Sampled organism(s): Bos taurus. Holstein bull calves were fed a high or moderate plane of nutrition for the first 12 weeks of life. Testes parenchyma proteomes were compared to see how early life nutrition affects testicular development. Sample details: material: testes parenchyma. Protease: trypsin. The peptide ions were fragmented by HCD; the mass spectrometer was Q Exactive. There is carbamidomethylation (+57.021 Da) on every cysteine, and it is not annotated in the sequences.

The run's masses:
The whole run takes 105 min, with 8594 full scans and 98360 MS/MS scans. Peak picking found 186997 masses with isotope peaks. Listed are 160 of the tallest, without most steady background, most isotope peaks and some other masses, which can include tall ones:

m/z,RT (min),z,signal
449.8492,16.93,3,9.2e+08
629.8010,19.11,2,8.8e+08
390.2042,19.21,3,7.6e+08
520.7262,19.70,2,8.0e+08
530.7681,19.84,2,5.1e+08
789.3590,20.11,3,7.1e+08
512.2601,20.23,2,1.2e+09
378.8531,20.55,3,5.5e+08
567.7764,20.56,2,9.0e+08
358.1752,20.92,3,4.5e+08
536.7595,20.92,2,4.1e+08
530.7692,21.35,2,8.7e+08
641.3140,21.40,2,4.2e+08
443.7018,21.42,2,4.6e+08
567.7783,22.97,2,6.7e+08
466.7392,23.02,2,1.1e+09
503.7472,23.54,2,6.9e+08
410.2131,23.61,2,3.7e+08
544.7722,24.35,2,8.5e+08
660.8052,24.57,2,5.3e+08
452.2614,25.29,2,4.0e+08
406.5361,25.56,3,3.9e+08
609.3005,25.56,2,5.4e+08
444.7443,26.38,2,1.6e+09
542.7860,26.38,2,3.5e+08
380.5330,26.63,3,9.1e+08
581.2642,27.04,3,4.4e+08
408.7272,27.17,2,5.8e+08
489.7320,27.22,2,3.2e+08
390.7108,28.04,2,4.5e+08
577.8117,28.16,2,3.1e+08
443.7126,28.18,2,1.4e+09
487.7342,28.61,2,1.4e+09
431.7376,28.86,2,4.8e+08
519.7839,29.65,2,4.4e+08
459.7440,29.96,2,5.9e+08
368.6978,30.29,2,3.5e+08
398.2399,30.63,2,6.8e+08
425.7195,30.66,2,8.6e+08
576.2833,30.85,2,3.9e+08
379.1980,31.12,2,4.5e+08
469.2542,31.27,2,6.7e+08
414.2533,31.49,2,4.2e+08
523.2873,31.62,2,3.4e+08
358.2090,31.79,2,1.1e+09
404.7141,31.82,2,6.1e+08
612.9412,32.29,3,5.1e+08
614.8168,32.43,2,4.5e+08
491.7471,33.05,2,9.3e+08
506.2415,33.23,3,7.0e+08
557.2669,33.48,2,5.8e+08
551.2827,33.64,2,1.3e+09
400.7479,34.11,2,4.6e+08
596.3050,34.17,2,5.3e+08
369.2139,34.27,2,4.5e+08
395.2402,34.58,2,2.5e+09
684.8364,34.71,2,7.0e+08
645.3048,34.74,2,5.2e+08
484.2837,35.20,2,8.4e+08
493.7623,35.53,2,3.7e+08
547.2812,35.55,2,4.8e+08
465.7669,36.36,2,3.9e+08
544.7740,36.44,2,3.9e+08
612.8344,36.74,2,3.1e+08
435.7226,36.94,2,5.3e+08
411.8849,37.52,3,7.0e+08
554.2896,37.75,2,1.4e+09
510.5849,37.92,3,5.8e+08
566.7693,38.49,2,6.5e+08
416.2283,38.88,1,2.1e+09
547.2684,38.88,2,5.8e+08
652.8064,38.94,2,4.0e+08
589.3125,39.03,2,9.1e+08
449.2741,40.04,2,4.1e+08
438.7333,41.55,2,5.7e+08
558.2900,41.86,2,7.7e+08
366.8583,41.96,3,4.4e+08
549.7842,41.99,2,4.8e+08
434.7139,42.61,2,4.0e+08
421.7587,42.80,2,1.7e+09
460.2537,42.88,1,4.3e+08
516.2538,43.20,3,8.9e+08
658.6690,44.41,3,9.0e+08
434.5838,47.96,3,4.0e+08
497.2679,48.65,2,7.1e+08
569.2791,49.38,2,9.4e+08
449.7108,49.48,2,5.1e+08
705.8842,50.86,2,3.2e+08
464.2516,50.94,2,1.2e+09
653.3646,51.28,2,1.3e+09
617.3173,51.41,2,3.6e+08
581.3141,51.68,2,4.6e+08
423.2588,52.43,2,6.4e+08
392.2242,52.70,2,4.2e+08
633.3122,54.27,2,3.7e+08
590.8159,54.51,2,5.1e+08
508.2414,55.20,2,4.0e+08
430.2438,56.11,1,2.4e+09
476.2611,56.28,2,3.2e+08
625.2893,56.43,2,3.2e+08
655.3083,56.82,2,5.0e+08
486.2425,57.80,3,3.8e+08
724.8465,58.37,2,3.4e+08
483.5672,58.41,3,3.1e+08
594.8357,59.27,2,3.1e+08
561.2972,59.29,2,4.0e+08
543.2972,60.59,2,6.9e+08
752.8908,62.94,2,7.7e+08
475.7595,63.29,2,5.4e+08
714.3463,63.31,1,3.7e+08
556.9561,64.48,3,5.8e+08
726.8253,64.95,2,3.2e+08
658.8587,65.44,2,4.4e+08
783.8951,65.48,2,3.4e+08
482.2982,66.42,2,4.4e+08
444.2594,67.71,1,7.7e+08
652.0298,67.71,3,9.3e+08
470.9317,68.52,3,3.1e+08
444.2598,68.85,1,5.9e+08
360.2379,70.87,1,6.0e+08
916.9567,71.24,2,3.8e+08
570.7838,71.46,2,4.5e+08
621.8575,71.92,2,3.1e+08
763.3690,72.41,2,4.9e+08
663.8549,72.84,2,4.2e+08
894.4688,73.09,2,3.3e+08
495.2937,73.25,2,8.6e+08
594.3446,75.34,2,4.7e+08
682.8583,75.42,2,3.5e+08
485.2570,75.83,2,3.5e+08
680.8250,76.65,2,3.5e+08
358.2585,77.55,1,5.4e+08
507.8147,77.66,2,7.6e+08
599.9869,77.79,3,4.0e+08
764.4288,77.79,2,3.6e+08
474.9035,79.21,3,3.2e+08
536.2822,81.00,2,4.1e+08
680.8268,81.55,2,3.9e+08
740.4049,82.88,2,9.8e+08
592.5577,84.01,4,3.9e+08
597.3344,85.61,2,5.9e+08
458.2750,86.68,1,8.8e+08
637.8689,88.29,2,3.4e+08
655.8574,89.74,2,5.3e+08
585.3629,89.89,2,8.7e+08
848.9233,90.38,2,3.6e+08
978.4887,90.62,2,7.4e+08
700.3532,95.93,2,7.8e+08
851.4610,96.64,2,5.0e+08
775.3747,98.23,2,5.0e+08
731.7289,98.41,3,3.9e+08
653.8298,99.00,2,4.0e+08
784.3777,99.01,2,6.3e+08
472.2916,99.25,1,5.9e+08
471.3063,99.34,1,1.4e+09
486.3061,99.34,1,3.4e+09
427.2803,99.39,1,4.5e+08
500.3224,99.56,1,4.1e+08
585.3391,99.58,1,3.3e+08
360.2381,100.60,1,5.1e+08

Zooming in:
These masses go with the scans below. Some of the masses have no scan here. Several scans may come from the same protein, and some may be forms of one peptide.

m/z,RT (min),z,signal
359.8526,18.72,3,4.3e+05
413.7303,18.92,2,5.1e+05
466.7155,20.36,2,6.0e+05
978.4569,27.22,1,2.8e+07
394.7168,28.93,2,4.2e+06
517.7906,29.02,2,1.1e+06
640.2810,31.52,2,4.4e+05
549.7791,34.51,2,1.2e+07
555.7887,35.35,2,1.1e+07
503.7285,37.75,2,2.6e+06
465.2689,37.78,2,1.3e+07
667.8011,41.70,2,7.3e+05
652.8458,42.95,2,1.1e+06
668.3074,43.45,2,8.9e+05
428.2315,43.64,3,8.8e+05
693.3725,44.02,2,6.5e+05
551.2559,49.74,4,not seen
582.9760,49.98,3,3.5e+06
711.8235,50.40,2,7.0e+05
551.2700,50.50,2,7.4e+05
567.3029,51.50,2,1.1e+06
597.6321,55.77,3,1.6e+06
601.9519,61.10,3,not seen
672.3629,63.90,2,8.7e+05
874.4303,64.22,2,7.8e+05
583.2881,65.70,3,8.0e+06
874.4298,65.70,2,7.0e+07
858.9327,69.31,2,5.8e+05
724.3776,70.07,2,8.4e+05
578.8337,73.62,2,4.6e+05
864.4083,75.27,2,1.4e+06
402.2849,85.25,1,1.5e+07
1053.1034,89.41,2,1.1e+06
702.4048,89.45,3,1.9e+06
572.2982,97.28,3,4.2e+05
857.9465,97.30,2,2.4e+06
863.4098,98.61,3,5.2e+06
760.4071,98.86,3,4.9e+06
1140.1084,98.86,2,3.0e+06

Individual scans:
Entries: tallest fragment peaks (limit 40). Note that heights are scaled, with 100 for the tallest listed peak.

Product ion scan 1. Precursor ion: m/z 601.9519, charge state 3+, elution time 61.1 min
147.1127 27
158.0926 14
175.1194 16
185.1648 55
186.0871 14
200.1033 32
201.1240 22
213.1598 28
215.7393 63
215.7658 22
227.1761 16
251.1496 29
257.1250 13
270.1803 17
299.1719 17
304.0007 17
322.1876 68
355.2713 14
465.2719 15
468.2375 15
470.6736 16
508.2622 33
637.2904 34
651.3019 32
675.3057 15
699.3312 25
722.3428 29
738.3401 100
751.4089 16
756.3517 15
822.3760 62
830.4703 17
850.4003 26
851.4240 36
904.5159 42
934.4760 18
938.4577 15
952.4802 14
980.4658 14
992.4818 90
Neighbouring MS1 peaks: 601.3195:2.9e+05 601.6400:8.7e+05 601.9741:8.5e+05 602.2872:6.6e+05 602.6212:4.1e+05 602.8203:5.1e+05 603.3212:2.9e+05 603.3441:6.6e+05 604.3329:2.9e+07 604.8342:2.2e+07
Possible identities:
1. NASTFEDVAAVSSSYQK: 60%
2. something else: 40%
Source protein: Src substrate cortactin (CTTN, Q1RMR3), if the peptide is right
Peak assignments:
- y1, 147.1127
- a2, 158.0926
- b2, 186.0871
- y6, 699.3312
- y8-H2O, 851.4240
Likely co-fragmented peptide: LHLGTTQNSLTEADFR (3+), giving y1 175.1194, b2 251.1496, y2 322.1876, y5 637.2904, y6 738.3401, b7 751.4089, y8 938.4577, b9 952.4802

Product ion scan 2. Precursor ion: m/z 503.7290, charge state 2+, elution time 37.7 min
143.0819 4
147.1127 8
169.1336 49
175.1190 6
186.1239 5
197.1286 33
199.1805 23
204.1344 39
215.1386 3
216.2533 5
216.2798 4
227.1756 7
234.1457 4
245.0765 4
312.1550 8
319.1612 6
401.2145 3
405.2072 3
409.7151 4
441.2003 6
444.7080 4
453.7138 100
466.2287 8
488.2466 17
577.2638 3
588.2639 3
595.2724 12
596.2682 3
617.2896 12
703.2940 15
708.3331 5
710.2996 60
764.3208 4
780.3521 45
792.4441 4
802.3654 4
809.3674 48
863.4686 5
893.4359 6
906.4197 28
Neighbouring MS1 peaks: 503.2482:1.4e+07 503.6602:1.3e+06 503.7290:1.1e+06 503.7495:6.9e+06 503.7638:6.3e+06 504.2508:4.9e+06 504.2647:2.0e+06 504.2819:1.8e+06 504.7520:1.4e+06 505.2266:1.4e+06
Possible identities:
1. ELNWDDSK: 90%
Source protein: Glycerol-3-phosphate dehydrogenase, mitochondrial (GPD2, A6QLU1)
Peak assignments:
- y1, 147.1127
- a2, 215.1386
- y2, 234.1457
- y6, 764.3208
Likely co-fragmented peptide: VPVDEFDGK (2+), giving b2 197.1286, y2 204.1344, y3 319.1612, y4 466.2287, y5 595.2724, y6 710.2996, b7 802.3654, y7 809.3674, y8 906.4197

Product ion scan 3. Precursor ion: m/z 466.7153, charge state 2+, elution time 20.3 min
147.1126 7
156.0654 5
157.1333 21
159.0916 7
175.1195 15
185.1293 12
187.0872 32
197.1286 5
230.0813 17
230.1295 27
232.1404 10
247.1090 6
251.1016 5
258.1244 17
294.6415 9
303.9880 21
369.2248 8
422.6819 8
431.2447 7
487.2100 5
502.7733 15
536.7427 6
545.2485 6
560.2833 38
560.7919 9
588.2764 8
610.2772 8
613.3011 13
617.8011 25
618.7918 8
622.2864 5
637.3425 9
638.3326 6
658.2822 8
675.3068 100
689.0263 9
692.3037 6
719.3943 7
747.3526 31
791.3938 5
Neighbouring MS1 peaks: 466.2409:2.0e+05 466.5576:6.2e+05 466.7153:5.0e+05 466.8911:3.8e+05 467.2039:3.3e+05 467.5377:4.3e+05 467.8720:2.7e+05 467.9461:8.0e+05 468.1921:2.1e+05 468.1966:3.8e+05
Possible identities:
1. AWDEQQR: 95%
Source protein: Pyridine nucleotide-disulfide oxidoreductase domain-containing protein 2 (PYROXD2, Q3MHH6)
Peak assignments:
- immonium W, 159.0916
- y1, 175.1195
- a2, 230.1295
- b2, 258.1244
- y6-NH3++, 422.6819
- y4, 560.2833
- y5-NH3, 658.2822
- y5, 675.3068

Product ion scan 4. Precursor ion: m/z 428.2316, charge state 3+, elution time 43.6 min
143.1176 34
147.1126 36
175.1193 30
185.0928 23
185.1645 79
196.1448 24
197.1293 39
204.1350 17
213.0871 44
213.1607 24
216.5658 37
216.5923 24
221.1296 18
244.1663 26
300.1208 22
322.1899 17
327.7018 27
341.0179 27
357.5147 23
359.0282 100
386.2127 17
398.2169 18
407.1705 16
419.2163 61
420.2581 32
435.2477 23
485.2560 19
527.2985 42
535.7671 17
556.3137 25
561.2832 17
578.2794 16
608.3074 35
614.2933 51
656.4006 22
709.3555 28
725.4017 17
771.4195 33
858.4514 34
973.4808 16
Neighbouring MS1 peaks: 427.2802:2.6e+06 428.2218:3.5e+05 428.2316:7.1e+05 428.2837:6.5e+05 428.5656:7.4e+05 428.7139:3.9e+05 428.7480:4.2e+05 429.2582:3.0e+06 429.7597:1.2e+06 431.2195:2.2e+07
Possible identities:
1. VLPDSPLYHNK: 99%
Source protein: Sphingomyelin phosphodiesterase 4 (SMPD4, F1MBU2)
Peak assignments:
- y1, 147.1126
- a2, 185.1645
- b2, 213.1607
- int PDS, 300.1208
- y9+++, 357.5147
- y6++, 386.2127
- y3, 398.2169
- y9++, 535.7671
- y4, 561.2832
- y6, 771.4195
- y7, 858.4514
- y8, 973.4808

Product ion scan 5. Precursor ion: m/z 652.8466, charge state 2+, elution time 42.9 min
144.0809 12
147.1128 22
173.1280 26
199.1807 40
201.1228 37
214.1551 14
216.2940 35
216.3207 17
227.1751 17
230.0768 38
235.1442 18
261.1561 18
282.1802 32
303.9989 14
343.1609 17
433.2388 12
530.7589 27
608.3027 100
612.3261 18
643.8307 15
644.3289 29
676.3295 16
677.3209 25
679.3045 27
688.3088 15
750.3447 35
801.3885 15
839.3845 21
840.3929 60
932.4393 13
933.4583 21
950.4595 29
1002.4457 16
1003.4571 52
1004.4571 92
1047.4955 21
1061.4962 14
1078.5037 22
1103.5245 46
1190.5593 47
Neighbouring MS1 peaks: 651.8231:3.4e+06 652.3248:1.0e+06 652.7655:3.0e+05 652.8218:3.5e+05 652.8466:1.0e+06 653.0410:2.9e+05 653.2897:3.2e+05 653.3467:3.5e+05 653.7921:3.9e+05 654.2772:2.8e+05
Possible identities:
1. LLQENVPSYNK: 99%
Source protein: Phosphatidylinositol glycan anchor biosynthesis class G (PIGG, A0AAF6DLK5)
Peak assignments:
- y1, 147.1128
- a2, 199.1807
- b2, 227.1751
- y2, 261.1561
- int ENV, 343.1609
- y9-H2O++, 530.7589
- y5, 608.3027
- prec-NH3++, 644.3289
- y8-H2O, 932.4393
- y8, 950.4595
- y9-NH3, 1061.4962
- y9, 1078.5037
Likely co-fragmented peptide: ISVYYNEATGGK (2+), giving b2 201.1228, y5 433.2388, y7 676.3295, y8 839.3845, y9 1002.4457

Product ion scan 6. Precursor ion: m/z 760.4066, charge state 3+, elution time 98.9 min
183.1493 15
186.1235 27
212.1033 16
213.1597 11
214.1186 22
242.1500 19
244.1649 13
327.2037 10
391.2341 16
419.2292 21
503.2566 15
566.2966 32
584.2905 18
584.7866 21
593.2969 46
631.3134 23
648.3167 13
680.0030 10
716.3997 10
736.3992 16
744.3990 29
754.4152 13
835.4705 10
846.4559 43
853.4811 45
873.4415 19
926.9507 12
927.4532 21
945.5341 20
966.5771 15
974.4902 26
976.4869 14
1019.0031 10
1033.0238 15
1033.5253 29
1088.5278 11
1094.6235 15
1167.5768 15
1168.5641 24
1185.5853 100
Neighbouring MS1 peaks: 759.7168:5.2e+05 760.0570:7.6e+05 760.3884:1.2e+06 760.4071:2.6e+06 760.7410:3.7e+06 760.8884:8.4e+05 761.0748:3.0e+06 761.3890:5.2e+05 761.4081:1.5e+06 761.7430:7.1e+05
Possible identities:
1. EPPLFLGVLQPNTELQQAER: 99%
Source protein: a variant or close relative of Adipocyte plasma membrane-associated protein (APMAP, Q3T0E5)
Peak assignments:
- int PN, 212.1033
- int VL, 213.1597
- int LQ, 242.1500
- b4-H2O, 419.2292
- y4, 503.2566
- b5-H2O, 566.2966
- y10-H2O++, 584.2905
- y10-NH3++, 584.7866
- y10++, 593.2969
- y5, 631.3134
- y11-H2O++, 648.3167
- b7-H2O, 736.3992
- y6, 744.3990
- b7, 754.4152
- b8-H2O, 835.4705
- b8, 853.4811
- y7, 873.4415
- y8, 974.4902
- y9, 1088.5278
- b10, 1094.6235
- y10-H2O, 1167.5768
- y10-NH3, 1168.5641
- y10, 1185.5853

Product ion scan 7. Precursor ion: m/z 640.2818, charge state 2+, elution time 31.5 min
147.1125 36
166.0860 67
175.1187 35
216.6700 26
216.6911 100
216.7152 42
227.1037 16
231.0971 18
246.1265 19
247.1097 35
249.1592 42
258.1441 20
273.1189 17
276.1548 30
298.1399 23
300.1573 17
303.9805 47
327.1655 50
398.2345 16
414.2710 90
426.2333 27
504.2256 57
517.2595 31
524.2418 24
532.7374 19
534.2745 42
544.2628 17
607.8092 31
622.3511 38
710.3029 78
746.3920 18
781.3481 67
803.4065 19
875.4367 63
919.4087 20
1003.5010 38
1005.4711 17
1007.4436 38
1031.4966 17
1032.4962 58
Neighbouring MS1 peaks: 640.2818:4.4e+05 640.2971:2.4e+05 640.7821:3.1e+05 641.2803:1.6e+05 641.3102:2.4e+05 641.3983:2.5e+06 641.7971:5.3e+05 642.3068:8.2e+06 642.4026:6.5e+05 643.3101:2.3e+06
Possible identities:
1. ASGGPEAADFSDR: 99%
Source protein: RNA polymerase II-associated protein 1 (RPAP1, A0JN53)
Peak assignments:
- y1, 175.1187
- b4, 273.1189
- int PEA, 298.1399
- y9++, 504.2256
- y4, 524.2418
- y10++, 532.7374
- y6, 710.3029
- y7, 781.3481
- y9, 1007.4436

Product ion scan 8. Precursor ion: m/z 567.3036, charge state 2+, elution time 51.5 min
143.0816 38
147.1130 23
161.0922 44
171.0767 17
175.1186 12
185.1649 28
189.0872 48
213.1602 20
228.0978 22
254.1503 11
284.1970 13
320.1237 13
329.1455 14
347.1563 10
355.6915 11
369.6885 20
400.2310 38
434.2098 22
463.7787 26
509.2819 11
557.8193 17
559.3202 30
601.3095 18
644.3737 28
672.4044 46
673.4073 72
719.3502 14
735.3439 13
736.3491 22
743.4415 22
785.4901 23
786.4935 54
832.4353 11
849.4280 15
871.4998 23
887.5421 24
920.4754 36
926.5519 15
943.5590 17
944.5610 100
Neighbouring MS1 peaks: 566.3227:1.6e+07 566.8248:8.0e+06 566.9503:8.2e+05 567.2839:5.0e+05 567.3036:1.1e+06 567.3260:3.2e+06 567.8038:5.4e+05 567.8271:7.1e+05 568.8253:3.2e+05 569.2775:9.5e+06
Possible identities:
1. FDGAVEAVAVR: 90%
Source protein: alpha-1,2-Mannosidase (MAN1A2, E1BI49)
Peak assignments:
- y1, 175.1186
- b3, 320.1237
- y6, 644.3737
- y7, 743.4415
- y9, 871.4998
Likely co-fragmented peptide: ARFPEHELGFDPQR (3+), giving y3 400.2310, b5 601.3095, y6 719.3502, y7 832.4353

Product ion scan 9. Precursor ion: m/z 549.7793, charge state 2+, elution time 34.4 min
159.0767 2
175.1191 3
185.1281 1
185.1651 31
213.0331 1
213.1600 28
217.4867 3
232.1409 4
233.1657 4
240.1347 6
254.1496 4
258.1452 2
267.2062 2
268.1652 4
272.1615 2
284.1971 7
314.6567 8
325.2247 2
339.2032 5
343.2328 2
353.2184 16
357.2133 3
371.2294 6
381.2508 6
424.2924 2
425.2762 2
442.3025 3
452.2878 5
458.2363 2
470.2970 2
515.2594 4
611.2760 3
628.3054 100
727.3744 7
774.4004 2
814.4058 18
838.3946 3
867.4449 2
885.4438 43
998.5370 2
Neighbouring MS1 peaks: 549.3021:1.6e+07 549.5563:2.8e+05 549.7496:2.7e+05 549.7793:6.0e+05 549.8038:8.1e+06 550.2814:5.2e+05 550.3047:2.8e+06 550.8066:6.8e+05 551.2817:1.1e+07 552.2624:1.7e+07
Possible identities:
1. LFSQETVM[+15.9949]K: 60%
2. AAAGLAEGGPER: 10%
3. something else: 30%
Source protein: Adipocyte plasma membrane-associated protein (APMAP, Q3T0E5), if the peptide is right
Peak assignments (best match):
- a2, 233.1657
- b4-H2O, 458.2363
- y7-CH4SO, 774.4004
- y7, 838.3946

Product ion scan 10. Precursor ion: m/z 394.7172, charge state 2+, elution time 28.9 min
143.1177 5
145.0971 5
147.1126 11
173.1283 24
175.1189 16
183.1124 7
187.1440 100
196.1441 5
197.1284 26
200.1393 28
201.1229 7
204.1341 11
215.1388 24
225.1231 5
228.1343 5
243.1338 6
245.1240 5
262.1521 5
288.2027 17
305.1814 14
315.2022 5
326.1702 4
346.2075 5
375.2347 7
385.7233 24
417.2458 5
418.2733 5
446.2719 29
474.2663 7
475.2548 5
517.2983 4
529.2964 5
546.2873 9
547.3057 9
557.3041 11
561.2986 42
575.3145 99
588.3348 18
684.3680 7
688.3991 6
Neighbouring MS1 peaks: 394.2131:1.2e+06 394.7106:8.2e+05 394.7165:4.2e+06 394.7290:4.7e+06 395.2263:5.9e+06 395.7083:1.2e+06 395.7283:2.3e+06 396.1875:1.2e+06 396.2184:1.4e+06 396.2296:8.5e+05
Possible identities:
1. NLSGELR: 98%
Source protein: Cell division cycle and apoptosis regulator protein 1 (CCAR1, Q17R04)
Peak assignments:
- y1, 175.1189
- a2, 200.1393
- b2, 228.1343
- y2, 288.2027
- y3, 417.2458
- y4, 474.2663
- y5, 561.2986

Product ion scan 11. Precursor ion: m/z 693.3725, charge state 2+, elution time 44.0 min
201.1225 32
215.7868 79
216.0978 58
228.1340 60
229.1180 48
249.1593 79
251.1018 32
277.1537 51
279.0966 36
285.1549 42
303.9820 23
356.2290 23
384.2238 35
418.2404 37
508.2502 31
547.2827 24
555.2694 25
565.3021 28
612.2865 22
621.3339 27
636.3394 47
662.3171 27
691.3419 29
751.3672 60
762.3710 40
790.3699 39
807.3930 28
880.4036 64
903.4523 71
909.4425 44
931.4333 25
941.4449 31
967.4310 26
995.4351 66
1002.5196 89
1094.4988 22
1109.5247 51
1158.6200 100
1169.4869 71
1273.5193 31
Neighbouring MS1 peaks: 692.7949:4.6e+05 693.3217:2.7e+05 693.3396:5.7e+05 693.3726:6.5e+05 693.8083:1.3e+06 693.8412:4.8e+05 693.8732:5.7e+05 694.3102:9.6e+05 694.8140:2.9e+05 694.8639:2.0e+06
Possible identities:
1. VQGVVLQDGSEVR: 99%
Source protein: Pyridine nucleotide-disulfide oxidoreductase domain-containing protein 2 (PYROXD2, Q3MHH6)
Peak assignments:
- b2, 228.1340
- b3, 285.1549
- a4, 356.2290
- b4, 384.2238
- y5, 547.2827
- y7, 790.3699
- y8, 903.4523
- y9, 1002.5196
- y11, 1158.6200
Likely co-fragmented peptide: SQSDCGELGEFR (2+), giving b2 216.0978, y4 508.2502, y5 621.3339, y7 807.3930, y8 967.4310, y10 1169.4869

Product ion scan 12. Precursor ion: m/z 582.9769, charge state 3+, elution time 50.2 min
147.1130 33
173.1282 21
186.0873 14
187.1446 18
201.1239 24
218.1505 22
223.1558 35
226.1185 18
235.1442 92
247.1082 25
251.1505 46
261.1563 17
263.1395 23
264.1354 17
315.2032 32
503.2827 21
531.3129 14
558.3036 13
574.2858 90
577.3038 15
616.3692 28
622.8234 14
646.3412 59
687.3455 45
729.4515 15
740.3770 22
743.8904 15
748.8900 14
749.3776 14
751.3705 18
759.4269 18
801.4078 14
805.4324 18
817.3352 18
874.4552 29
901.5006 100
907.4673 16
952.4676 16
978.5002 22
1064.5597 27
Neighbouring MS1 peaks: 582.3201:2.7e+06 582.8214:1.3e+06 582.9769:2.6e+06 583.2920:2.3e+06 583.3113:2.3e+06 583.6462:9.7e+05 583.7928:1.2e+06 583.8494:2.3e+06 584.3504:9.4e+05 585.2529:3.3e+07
Possible identities:
1. IM[+15.9949]TLEEGDIILTGTPK: 90%
Source protein: Oxaloacetate tautomerase FAHD1, mitochondrial (FAHD1, Q2HJ98)
Peak assignments:
- y1, 147.1130
- y5, 503.2827
- prec-NH3+++, 577.3038
- y6, 616.3692
- y7, 729.4515
Likely co-fragmented peptide: QYDIDEAIAK (2+), giving y2 218.1505, y5 531.3129, y6 646.3412, y7 759.4269, y8 874.4552

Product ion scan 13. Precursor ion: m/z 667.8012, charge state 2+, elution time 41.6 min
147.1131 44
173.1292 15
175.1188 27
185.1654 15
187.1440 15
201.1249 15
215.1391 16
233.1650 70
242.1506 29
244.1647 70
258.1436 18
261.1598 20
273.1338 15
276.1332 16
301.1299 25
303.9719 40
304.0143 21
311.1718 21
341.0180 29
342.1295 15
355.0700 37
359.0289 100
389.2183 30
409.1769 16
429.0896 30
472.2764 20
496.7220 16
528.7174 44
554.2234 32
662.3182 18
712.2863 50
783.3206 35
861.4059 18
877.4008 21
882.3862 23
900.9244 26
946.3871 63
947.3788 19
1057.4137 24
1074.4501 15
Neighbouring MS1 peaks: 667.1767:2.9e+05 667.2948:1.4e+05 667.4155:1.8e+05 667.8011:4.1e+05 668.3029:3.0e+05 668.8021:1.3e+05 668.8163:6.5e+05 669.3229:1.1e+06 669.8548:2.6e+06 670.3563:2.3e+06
Possible identities:
1. LFQYASTDM[+15.9949]DK: 99%
Source protein: Myocyte-specific enhancer factor 2A (MEF2A, A2VDZ3) (or a close relative)
Peak assignments:
- y1, 147.1131
- a2, 233.1650
- b2, 261.1598
- b3, 389.2183
- y3, 409.1769
- y9-H2O++, 528.7174
- y6, 712.2863
- y7, 783.3206
- y8-CH4SO, 882.3862
- y8, 946.3871
- y9-NH3, 1057.4137
- y9, 1074.4501

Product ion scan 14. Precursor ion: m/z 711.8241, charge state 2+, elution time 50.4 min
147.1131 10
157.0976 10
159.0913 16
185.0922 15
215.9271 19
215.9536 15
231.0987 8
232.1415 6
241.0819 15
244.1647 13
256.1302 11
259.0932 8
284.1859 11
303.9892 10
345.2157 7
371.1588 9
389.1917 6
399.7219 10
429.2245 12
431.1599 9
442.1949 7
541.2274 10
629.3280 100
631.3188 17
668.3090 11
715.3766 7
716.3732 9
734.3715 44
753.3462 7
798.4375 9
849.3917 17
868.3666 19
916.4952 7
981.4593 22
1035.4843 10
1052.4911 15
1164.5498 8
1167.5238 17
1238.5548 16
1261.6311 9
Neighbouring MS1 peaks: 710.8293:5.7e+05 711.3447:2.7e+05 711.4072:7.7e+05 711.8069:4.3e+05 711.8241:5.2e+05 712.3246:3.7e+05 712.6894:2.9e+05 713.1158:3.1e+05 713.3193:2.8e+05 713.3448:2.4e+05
Possible identities:
1. SPADALDDENTFK: 99%
Source protein: Double-strand break repair protein (MRE11, A0AAA9TNG2)
Peak assignments:
- y1, 147.1131
- a2, 157.0976
- b2, 185.0922
- b3, 256.1302
- b4, 371.1588
- b5, 442.1949
- y12++, 668.3090
- y6, 753.3462
- y7, 868.3666
- y8, 981.4593
- y9, 1052.4911
- y10, 1167.5238
- y11, 1238.5548

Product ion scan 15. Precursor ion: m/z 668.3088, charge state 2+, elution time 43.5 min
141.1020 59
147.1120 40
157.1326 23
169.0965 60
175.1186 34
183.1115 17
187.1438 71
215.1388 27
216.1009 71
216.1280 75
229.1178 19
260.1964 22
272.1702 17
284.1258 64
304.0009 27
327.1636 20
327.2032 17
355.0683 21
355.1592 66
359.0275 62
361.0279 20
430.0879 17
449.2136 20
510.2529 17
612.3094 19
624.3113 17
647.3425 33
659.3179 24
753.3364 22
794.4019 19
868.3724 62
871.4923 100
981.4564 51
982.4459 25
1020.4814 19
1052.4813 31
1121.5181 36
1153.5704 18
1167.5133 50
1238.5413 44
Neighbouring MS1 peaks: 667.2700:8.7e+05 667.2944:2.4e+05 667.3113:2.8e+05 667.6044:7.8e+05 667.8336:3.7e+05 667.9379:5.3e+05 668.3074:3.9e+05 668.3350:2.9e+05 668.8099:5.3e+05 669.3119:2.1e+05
Compared with scan 14, the neutral mass is about 87.03 Da lighter. Shared peaks include scan 14's y1, y6, y7, y8, y9, y10 and y11. Moved by the same mass: scan 14's b3 to 169.0965 (b2 here), b4 to 284.1258 (b3 here), b5 to 355.1592 (b4 here).
Possible identities:
1. PADALDDENTFK: 99%
Source protein: Double-strand break repair protein (MRE11, A0AAA9TNG2)
Peak assignments:
- a2, 141.1020
- y1, 147.1120
- b2, 169.0965
- b3, 284.1258
- a4, 327.1636
- b4, 355.1592
- y6, 753.3364
- y7, 868.3724
- y8, 981.4564
- y9, 1052.4813
- y10, 1167.5133
- y11, 1238.5413

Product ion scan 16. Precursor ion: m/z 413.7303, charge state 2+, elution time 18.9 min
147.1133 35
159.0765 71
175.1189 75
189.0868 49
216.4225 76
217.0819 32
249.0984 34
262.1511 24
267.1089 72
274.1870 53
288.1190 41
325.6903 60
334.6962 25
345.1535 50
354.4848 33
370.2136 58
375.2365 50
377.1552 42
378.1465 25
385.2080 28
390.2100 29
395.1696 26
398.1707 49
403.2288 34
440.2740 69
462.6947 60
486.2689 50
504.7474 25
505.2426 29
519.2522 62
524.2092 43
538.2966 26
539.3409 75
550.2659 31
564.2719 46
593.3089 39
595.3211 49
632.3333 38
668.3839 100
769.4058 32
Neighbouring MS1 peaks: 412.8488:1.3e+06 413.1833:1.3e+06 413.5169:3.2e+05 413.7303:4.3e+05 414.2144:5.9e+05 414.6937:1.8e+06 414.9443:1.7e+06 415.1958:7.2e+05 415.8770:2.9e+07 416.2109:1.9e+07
Possible identities:
1. SAEVHRK: 98%
Source protein: Large ribosomal subunit protein uL18 (RPL5, Q58DW5)
Peak assignments:
- y1, 147.1133
- b2, 159.0765
- b3, 288.1190
- y5-H2O++, 325.6903
- y5++, 334.6962
- y6++, 370.2136
- y3, 440.2740
- y4, 539.3409
- y5, 668.3839

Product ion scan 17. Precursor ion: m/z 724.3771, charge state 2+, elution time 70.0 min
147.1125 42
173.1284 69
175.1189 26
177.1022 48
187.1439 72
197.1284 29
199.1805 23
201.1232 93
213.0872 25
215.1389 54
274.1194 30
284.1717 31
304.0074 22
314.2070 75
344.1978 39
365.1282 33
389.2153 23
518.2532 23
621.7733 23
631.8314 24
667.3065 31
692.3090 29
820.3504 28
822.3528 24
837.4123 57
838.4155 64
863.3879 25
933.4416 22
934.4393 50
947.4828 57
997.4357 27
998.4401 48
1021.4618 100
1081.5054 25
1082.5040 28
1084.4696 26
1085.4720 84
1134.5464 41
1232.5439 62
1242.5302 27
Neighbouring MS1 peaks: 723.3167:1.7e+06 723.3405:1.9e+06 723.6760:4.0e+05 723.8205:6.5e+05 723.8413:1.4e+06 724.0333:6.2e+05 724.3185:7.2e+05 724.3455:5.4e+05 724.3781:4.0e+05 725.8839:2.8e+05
Possible identities:
1. SLLLGTDMVENQK: 99%
Source protein: Pyridine nucleotide-disulfide oxidoreductase domain-containing protein 2 (PYROXD2, Q3MHH6)
Peak assignments:
- y1, 147.1125
- a2, 173.1284
- b2, 201.1232
- b3, 314.2070
- y3, 389.2153
- y4, 518.2532
- y7, 863.3879
- y9, 1021.4618
- y10, 1134.5464

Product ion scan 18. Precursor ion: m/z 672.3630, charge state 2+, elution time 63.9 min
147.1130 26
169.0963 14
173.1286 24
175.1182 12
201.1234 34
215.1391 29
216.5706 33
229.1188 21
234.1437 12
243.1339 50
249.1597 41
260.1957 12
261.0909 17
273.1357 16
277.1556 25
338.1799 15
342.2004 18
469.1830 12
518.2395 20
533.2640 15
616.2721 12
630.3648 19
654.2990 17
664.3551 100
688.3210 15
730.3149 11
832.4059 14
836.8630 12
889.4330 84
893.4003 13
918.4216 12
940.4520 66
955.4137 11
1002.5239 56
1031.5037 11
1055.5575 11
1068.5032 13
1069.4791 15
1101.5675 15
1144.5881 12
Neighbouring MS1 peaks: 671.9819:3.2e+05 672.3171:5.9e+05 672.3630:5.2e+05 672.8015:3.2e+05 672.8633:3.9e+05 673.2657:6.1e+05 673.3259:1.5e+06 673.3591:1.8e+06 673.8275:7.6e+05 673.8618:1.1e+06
Possible identities:
1. ELVLGSDALSSPR: 98%
Source protein: ACD shelterin complex subunit and telomerase recruitment factor (ACD, A0AAA9T5M6)
Peak assignments:
- y1, 175.1182
- a2, 215.1391
- b2, 243.1339
- b3, 342.2004
- y6, 630.3648
- y8, 832.4059
- y9, 889.4330
- y10, 1002.5239

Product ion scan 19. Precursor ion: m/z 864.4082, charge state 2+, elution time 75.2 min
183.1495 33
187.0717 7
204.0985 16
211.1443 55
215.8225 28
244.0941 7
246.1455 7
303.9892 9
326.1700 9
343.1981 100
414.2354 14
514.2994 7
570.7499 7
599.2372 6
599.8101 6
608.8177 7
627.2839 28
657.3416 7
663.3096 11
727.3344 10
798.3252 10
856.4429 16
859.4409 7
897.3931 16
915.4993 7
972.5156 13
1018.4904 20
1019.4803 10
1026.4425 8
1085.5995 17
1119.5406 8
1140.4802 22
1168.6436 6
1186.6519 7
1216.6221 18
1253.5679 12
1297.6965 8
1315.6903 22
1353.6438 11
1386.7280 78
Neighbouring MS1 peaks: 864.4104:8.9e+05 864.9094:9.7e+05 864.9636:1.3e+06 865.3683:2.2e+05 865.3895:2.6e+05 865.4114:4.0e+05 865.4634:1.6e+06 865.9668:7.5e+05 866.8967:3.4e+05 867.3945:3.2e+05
Possible identities:
1. NPYSFTPMLEEGTGGK: 60%
2. something else: 40%
Source protein: Pyridine nucleotide-disulfide oxidoreductase domain-containing protein 2 (PYROXD2, Q3MHH6), if the peptide is right
Peak assignments:
- y10, 1018.4904
- y11, 1119.5406
- y13, 1353.6438

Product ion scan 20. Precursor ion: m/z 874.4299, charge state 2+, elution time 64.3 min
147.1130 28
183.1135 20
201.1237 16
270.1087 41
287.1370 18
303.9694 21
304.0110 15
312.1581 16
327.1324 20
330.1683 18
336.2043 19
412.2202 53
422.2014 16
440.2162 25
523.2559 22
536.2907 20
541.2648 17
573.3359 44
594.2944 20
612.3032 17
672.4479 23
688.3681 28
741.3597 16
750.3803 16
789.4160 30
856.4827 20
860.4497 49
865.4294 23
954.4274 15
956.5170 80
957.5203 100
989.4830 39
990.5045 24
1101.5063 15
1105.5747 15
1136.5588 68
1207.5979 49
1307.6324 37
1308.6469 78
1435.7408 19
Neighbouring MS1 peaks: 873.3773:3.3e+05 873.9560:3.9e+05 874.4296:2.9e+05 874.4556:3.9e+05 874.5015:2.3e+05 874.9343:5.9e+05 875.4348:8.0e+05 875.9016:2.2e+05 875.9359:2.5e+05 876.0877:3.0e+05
Possible identities:
1. GPDGLTAFEATDNQAIK: 99%
Source protein: Myotrophin (MTPN, Q3T0F7)
Peak assignments:
- y1, 147.1130
- b3, 270.1087
- b4, 327.1324
- a5, 412.2202
- b5-H2O, 422.2014
- b5, 440.2162
- b6-H2O, 523.2559
- b6, 541.2648
- y5, 573.3359
- b7-H2O, 594.2944
- b7, 612.3032
- y6, 688.3681
- b8-H2O, 741.3597
- y7, 789.4160
- y8, 860.4497
- prec-H2O++, 865.4294
- y9, 989.4830
- y10, 1136.5588
- y11, 1207.5979
- y12, 1308.6469

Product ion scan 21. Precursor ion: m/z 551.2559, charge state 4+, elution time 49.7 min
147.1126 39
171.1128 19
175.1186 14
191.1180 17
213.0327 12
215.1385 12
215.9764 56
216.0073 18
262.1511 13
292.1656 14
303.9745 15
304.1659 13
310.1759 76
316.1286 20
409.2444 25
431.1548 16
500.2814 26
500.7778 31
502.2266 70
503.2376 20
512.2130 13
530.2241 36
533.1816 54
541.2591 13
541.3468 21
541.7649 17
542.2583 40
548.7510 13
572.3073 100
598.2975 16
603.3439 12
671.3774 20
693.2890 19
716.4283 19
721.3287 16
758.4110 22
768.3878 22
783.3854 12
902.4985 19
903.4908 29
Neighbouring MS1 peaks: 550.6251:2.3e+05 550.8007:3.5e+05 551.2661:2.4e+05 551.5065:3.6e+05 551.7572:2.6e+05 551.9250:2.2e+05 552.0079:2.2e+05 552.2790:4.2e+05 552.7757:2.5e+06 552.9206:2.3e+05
Possible identities: unassigned

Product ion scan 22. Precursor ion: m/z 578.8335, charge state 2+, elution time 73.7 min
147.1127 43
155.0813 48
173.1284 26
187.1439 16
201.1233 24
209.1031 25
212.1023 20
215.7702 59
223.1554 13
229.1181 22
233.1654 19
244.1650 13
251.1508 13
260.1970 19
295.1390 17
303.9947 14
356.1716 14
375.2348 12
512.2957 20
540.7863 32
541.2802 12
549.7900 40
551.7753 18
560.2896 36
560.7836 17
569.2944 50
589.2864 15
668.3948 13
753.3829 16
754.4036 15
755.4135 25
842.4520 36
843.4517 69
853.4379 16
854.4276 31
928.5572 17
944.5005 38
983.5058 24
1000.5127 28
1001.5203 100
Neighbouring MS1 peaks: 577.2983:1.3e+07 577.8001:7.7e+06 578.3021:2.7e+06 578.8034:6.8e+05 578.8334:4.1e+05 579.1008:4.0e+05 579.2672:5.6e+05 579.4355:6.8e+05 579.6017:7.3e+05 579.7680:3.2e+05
Possible identities:
1. VEFLVEPVPK: 90%
Source protein: Cytosolic endo-beta-N-acetylglucosaminidase (ENGASE, E1BE05)
Peak assignments:
- y1, 147.1127
- a2, 201.1233
- b2, 229.1181
- y2, 244.1650
- y6, 668.3948
- y8, 928.5572

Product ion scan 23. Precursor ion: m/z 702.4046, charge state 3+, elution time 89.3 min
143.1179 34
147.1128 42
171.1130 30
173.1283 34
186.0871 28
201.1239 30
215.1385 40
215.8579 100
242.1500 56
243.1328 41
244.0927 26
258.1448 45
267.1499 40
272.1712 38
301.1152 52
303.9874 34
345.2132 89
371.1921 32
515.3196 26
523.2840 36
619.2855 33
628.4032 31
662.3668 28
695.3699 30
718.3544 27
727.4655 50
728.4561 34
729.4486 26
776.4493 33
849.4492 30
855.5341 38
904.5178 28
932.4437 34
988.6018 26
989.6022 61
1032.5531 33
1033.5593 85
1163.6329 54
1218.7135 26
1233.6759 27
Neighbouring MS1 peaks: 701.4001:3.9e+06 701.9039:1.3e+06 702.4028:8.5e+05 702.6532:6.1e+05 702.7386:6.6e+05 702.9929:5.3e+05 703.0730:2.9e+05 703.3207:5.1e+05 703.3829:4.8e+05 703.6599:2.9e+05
Possible identities:
1. LQEPVQLTQNVQVLGLPTK: 99%
Source protein: tissue kallikrein (KLK1, Q6H320)
Peak assignments:
- y1, 147.1128
- b2, 242.1500
- y3, 345.2132
- b3, 371.1921
- y5, 515.3196
- y6, 628.4032
- b6, 695.3699
- y7, 727.4655
- y8, 855.5341

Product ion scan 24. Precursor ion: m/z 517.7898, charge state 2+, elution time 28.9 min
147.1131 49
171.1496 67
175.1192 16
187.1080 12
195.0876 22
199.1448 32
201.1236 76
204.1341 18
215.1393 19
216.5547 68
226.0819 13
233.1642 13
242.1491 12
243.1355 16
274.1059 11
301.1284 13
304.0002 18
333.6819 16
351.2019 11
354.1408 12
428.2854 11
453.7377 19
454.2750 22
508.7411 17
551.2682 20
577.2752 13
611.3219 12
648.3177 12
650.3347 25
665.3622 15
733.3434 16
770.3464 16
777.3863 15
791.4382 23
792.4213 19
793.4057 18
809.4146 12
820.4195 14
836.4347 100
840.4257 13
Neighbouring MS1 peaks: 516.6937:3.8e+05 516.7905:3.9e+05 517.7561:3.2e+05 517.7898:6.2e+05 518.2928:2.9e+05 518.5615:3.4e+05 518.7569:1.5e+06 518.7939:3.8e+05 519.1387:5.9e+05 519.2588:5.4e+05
Possible identities:
1. VVSVVSTSEK: 90%
Source protein: AT-rich interactive domain-containing protein 4A (ARID4A, E1BGK1)
Peak assignments:
- y1, 147.1131
- a2, 171.1496
- b2, 199.1448
- y5, 551.2682
- y6, 650.3347
- y8, 836.4347

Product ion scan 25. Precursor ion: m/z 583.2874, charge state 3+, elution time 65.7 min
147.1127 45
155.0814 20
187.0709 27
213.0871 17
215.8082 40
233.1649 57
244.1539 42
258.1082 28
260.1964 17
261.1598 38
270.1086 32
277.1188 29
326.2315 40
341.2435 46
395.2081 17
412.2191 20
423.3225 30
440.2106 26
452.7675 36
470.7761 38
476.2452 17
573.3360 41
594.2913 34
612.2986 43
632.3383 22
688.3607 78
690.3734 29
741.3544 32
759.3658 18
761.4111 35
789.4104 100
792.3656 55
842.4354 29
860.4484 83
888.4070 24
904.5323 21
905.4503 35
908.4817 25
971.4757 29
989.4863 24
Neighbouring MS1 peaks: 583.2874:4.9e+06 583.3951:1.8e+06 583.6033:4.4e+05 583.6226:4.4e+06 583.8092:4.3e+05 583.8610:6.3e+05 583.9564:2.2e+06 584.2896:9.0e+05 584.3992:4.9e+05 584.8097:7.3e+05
Same neutral mass as scan 20, at another charge. Recurring here: that scan's b5, b7, y1, y5, y6, y7, y8 and y9.
Possible identities:
1. GPDGLTAFEATDNQAIK: 99%
Source protein: Myotrophin (MTPN, Q3T0F7)
Peak assignments:
- y1, 147.1127
- b2, 155.0814
- int PD, 213.0871
- y2, 260.1964
- b3, 270.1086
- int FE, 277.1188
- y7++, 395.2081
- a5, 412.2191
- b5, 440.2106
- y5, 573.3360
- b7-H2O, 594.2913
- b7, 612.2986
- y6, 688.3607
- b8-H2O, 741.3544
- b8, 759.3658
- y7, 789.4104
- y8-H2O, 842.4354
- y8, 860.4484
- b9, 888.4070
- y9-H2O, 971.4757
- y9, 989.4863

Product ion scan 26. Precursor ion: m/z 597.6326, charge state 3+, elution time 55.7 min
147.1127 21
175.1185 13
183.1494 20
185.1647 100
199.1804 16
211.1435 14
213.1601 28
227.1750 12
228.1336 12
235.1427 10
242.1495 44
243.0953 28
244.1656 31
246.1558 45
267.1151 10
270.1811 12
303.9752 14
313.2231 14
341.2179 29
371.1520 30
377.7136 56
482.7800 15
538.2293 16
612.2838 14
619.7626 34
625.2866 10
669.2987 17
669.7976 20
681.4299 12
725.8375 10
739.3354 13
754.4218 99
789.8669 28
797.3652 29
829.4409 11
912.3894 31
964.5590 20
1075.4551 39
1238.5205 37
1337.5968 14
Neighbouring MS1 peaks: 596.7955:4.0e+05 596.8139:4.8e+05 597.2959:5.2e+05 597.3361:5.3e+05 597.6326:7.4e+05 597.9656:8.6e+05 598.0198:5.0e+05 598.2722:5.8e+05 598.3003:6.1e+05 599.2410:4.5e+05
Possible identities:
1. LVGAIVYYDGQHNDAR: 99%
Source protein: Glycerol-3-phosphate dehydrogenase, mitochondrial (GPD2, A6QLU1)
Peak assignments:
- y1, 175.1185
- a2, 185.1647
- b2, 213.1601
- int VGA, 228.1336
- int GAI, 242.1495
- y2, 246.1558
- b3, 270.1811
- a4, 313.2231
- b4, 341.2179
- y9++, 538.2293
- y5, 612.2838
- y10++, 619.7626
- y11++, 669.2987
- y11++ M+1, 669.7976
- y12++, 725.8375
- y14++, 789.8669
- y7, 797.3652
- y8, 912.3894
- y9, 1075.4551
- y10, 1238.5205
- y11, 1337.5968

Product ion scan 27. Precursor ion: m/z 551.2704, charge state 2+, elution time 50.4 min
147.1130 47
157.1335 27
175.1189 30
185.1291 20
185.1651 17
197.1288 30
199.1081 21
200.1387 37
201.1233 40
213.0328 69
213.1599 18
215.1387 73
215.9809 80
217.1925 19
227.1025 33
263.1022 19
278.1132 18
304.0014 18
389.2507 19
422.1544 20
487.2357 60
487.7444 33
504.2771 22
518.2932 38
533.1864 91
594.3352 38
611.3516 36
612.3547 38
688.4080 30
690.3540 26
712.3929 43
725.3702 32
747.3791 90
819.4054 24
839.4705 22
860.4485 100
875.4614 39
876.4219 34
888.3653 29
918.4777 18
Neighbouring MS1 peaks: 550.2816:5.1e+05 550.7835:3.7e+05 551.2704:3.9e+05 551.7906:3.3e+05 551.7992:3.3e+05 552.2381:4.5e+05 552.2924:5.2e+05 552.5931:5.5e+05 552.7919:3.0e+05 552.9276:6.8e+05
Possible identities:
1. AGPEGWELSR: 99%
Source protein: Phosphatidylinositol glycan anchor biosynthesis class G (PIGG, A0AAF6DLK5)
Peak assignments:
- y1, 175.1189
- y8++, 487.2357
- y4, 504.2771
- y5, 690.3540
- y6, 747.3791
- y7, 876.4219

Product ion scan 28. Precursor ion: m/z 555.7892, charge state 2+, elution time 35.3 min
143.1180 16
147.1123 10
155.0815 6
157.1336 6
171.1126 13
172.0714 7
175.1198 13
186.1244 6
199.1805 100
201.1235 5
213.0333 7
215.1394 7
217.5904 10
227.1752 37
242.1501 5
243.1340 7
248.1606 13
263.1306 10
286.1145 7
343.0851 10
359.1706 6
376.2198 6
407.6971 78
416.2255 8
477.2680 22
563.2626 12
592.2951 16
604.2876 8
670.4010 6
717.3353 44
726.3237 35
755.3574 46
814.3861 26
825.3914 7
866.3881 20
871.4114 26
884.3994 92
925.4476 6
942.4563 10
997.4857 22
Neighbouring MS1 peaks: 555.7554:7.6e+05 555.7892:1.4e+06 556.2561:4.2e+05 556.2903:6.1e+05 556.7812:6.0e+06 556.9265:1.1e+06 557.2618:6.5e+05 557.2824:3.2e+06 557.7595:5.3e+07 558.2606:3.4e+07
Possible identities:
1. LLEYDTQTK: 99%
Source protein: Adipocyte plasma membrane-associated protein (APMAP, Q3T0E5)
Peak assignments:
- y1, 147.1123
- a2, 199.1805
- int LE-CO, 215.1394
- b2, 227.1752
- int LE, 243.1340
- y2, 248.1606
- y3, 376.2198
- y4, 477.2680
- y5, 592.2951
- y6, 755.3574
- y7-H2O, 866.3881
- y7, 884.3994
- y8, 997.4857
Likely co-fragmented peptide: GNNVYCLDR (2+), giving b2 172.0714, y1 175.1198, b3 286.1145, y4 563.2626, y5 726.3237, y6 825.3914

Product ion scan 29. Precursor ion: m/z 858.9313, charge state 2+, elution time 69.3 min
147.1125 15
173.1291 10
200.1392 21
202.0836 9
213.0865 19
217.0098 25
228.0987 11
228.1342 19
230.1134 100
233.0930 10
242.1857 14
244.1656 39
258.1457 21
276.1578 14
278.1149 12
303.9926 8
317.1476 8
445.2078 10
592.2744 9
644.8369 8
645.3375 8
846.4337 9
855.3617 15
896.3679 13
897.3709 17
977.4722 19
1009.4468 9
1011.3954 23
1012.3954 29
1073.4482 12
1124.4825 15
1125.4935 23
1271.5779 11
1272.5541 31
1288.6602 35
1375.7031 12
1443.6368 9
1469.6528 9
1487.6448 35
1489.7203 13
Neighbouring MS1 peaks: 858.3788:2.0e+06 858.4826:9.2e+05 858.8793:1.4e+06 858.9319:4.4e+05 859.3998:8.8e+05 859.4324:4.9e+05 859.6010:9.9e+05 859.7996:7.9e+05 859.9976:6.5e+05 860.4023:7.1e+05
Possible identities:
1. NLNSPTLMEDNVITR: 90%
Source protein: Phosphatidylinositol glycan anchor biosynthesis class G (PIGG, A0AAF6DLK5)
Peak assignments:
- a2, 200.1392
- b2, 228.1342
- y11++, 644.8369
- y11++ M+1, 645.3375
- y7, 846.4337
- y8, 977.4722
- y11, 1288.6602
- y12, 1375.7031
- y13, 1489.7203

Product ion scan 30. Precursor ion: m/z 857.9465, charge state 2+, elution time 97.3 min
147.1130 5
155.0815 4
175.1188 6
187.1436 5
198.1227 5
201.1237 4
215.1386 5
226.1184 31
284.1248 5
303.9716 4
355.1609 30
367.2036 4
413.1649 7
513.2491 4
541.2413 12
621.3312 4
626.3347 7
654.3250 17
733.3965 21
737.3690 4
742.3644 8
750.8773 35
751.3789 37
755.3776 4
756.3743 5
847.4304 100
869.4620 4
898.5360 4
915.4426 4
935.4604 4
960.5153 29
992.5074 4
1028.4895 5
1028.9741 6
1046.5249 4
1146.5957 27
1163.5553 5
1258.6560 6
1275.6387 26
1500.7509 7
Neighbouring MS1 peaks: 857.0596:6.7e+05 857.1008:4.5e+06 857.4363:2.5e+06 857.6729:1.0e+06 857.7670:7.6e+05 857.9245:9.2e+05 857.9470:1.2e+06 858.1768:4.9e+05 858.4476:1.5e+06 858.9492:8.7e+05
Possible identities:
1. LTPQEWLPEEFVAR: 99%
Source protein: Pyridine nucleotide-disulfide oxidoreductase domain-containing protein 2 (PYROXD2, Q3MHH6)
Peak assignments:
- y1, 175.1188
- a2, 187.1436
- int PQ-CO, 198.1227
- b2, 215.1386
- int PQ, 226.1184
- int PQE, 355.1609
- int PQEW, 541.2413
- y5, 621.3312
- int PQEWL, 654.3250
- b6-H2O, 737.3690
- y12-NH3++, 742.3644
- y12++, 750.8773
- int PQEWLP, 751.3789
- b6, 755.3776
- y7, 847.4304
- y8, 960.5153
- y9, 1146.5957
- y10, 1275.6387
- y12, 1500.7509

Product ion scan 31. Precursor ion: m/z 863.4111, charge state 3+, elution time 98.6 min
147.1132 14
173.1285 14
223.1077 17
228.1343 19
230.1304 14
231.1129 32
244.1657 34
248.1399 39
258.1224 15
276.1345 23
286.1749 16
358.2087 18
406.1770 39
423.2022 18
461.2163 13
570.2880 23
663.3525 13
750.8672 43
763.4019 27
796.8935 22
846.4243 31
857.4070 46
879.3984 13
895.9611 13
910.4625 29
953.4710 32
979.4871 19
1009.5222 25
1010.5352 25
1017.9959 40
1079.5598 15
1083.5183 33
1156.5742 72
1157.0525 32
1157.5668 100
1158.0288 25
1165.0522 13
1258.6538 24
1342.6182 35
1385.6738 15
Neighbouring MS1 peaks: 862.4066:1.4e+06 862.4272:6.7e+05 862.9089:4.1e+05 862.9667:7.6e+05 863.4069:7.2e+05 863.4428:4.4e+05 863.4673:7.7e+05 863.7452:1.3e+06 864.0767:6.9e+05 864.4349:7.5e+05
Possible identities:
1. QFFMEDVVLADHPDIFNPDNPK: 99%
Source protein: Double-strand break repair protein (MRE11, A0AAA9TNG2)
Peak assignments:
- y1, 147.1132
- y2, 244.1657
- a2, 248.1399
- b2-H2O, 258.1224
- b2, 276.1345
- y3, 358.2087
- b3-NH3, 406.1770
- b3, 423.2022
- y5, 570.2880
- y14++, 796.8935
- y15++, 846.4243
- prec-H2O+++, 857.4070
- y16++, 895.9611
- y17++, 953.4710
- y18++, 1017.9959
- y19++, 1083.5183
- y10, 1156.5742
- y20++, 1157.0525

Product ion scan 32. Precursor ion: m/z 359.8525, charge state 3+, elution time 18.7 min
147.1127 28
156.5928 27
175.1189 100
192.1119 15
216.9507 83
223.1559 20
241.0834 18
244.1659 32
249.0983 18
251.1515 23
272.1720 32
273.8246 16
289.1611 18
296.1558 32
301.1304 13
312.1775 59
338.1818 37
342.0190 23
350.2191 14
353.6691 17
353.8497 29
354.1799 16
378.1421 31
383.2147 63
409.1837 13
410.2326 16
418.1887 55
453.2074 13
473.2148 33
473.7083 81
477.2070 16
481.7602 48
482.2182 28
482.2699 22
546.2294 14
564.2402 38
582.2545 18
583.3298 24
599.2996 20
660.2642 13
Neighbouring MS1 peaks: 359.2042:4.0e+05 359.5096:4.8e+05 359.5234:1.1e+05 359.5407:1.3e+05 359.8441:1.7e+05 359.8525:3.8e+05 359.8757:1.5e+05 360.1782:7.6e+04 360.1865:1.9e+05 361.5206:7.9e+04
Possible identities:
1. EEHVSLAHR: 99%
Source protein: SH3 domain containing kinase binding protein 1 (SH3KBP1, A0AAA9SH29)
Peak assignments:
- y2++, 156.5928
- y1, 175.1189
- y3++, 192.1119
- b2-H2O, 241.0834
- y7+++, 273.8246
- y2, 312.1775
- prec-H2O+++, 353.8497
- prec-NH3+++, 354.1799
- b3-H2O, 378.1421
- y3, 383.2147
- y7++, 410.2326
- int EHVS, 453.2074
- b4-H2O, 477.2070
- b5-H2O, 564.2402
- b5, 582.2545
- y5, 583.3298

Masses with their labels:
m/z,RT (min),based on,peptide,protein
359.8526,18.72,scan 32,EEHVSLAHR,SH3KBP1
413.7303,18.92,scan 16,SAEVHRK,RPL5
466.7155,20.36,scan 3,AWDEQQR,PYROXD2
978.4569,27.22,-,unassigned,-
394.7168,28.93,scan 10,NLSGELR,CCAR1
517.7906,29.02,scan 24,VVSVVSTSEK,ARID4A
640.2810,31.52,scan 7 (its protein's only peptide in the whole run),ASGGPEAADFSDR,RPAP1 (rests on one peptide)
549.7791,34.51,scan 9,LFSQETVM[+15.9949]K (uncertain),"APMAP, if the peptide is right"
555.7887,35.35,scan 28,LLEYDTQTK,APMAP
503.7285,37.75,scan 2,ELNWDDSK,GPD2
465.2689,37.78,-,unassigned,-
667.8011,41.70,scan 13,LFQYASTDM[+15.9949]DK,MEF2A (or a close relative)
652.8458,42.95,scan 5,LLQENVPSYNK,PIGG
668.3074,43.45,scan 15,PADALDDENTFK,MRE11
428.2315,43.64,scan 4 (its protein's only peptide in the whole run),VLPDSPLYHNK,SMPD4 (rests on one peptide)
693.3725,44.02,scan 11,VQGVVLQDGSEVR,PYROXD2
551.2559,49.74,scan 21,unassigned,-
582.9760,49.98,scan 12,IM[+15.9949]TLEEGDIILTGTPK,FAHD1
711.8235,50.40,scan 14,SPADALDDENTFK,MRE11
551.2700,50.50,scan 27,AGPEGWELSR,PIGG
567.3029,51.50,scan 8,FDGAVEAVAVR,MAN1A2
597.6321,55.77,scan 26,LVGAIVYYDGQHNDAR,GPD2
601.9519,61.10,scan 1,NASTFEDVAAVSSSYQK (uncertain),"CTTN, if the peptide is right"
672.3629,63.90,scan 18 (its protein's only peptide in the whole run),ELVLGSDALSSPR,ACD (rests on one peptide)
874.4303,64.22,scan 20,GPDGLTAFEATDNQAIK,MTPN
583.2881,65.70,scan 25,GPDGLTAFEATDNQAIK,MTPN
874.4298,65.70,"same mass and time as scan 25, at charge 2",GPDGLTAFEATDNQAIK,MTPN
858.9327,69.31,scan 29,NLNSPTLMEDNVITR,PIGG
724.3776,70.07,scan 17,SLLLGTDMVENQK,PYROXD2
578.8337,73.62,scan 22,VEFLVEPVPK,ENGASE
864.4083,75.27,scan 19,NPYSFTPMLEEGTGGK (uncertain),"PYROXD2, if the peptide is right"
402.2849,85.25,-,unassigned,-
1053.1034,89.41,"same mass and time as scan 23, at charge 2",LQEPVQLTQNVQVLGLPTK,KLK1
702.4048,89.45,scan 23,LQEPVQLTQNVQVLGLPTK,KLK1
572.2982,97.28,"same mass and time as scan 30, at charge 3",LTPQEWLPEEFVAR,PYROXD2
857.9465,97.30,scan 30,LTPQEWLPEEFVAR,PYROXD2
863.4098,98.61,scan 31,QFFMEDVVLADHPDIFNPDNPK,MRE11
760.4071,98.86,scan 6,EPPLFLGVLQPNTELQQAER,a variant or close relative of APMAP
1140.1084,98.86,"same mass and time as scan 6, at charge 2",EPPLFLGVLQPNTELQQAER,a variant or close relative of APMAP

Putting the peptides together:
- Scans 2 and 26: 2 peptides of Glycerol-3-phosphate dehydrogenase, mitochondrial (GPD2, A6QLU1). These scans cover residues 212-227 and 580-587 of its 727 residues.
- Scans 3, 11, 17 and 30: 4 peptides of Pyridine nucleotide-disulfide oxidoreductase domain-containing protein 2 (PYROXD2, Q3MHH6). These scans cover residues 134-146, 322-334, 351-364 and 470-476 of its 581 residues. Scan 19 may belong here too.
- Scans 5, 27 and 29: 3 peptides of Phosphatidylinositol glycan anchor biosynthesis class G (PIGG, A0AAF6DLK5). These scans cover residues 134-148, 359-369 and 631-640 of its 987 residues.
- Scans 6 and 28: 2 peptides of Adipocyte plasma membrane-associated protein (APMAP, Q3T0E5) or of its close relatives. Scan 9 may belong here too.
- Scans 14, 15 and 31: 3 peptides of Double-strand break repair protein (MRE11, A0AAA9TNG2). These scans cover residues 2-14 and 306-327 of its 734 residues.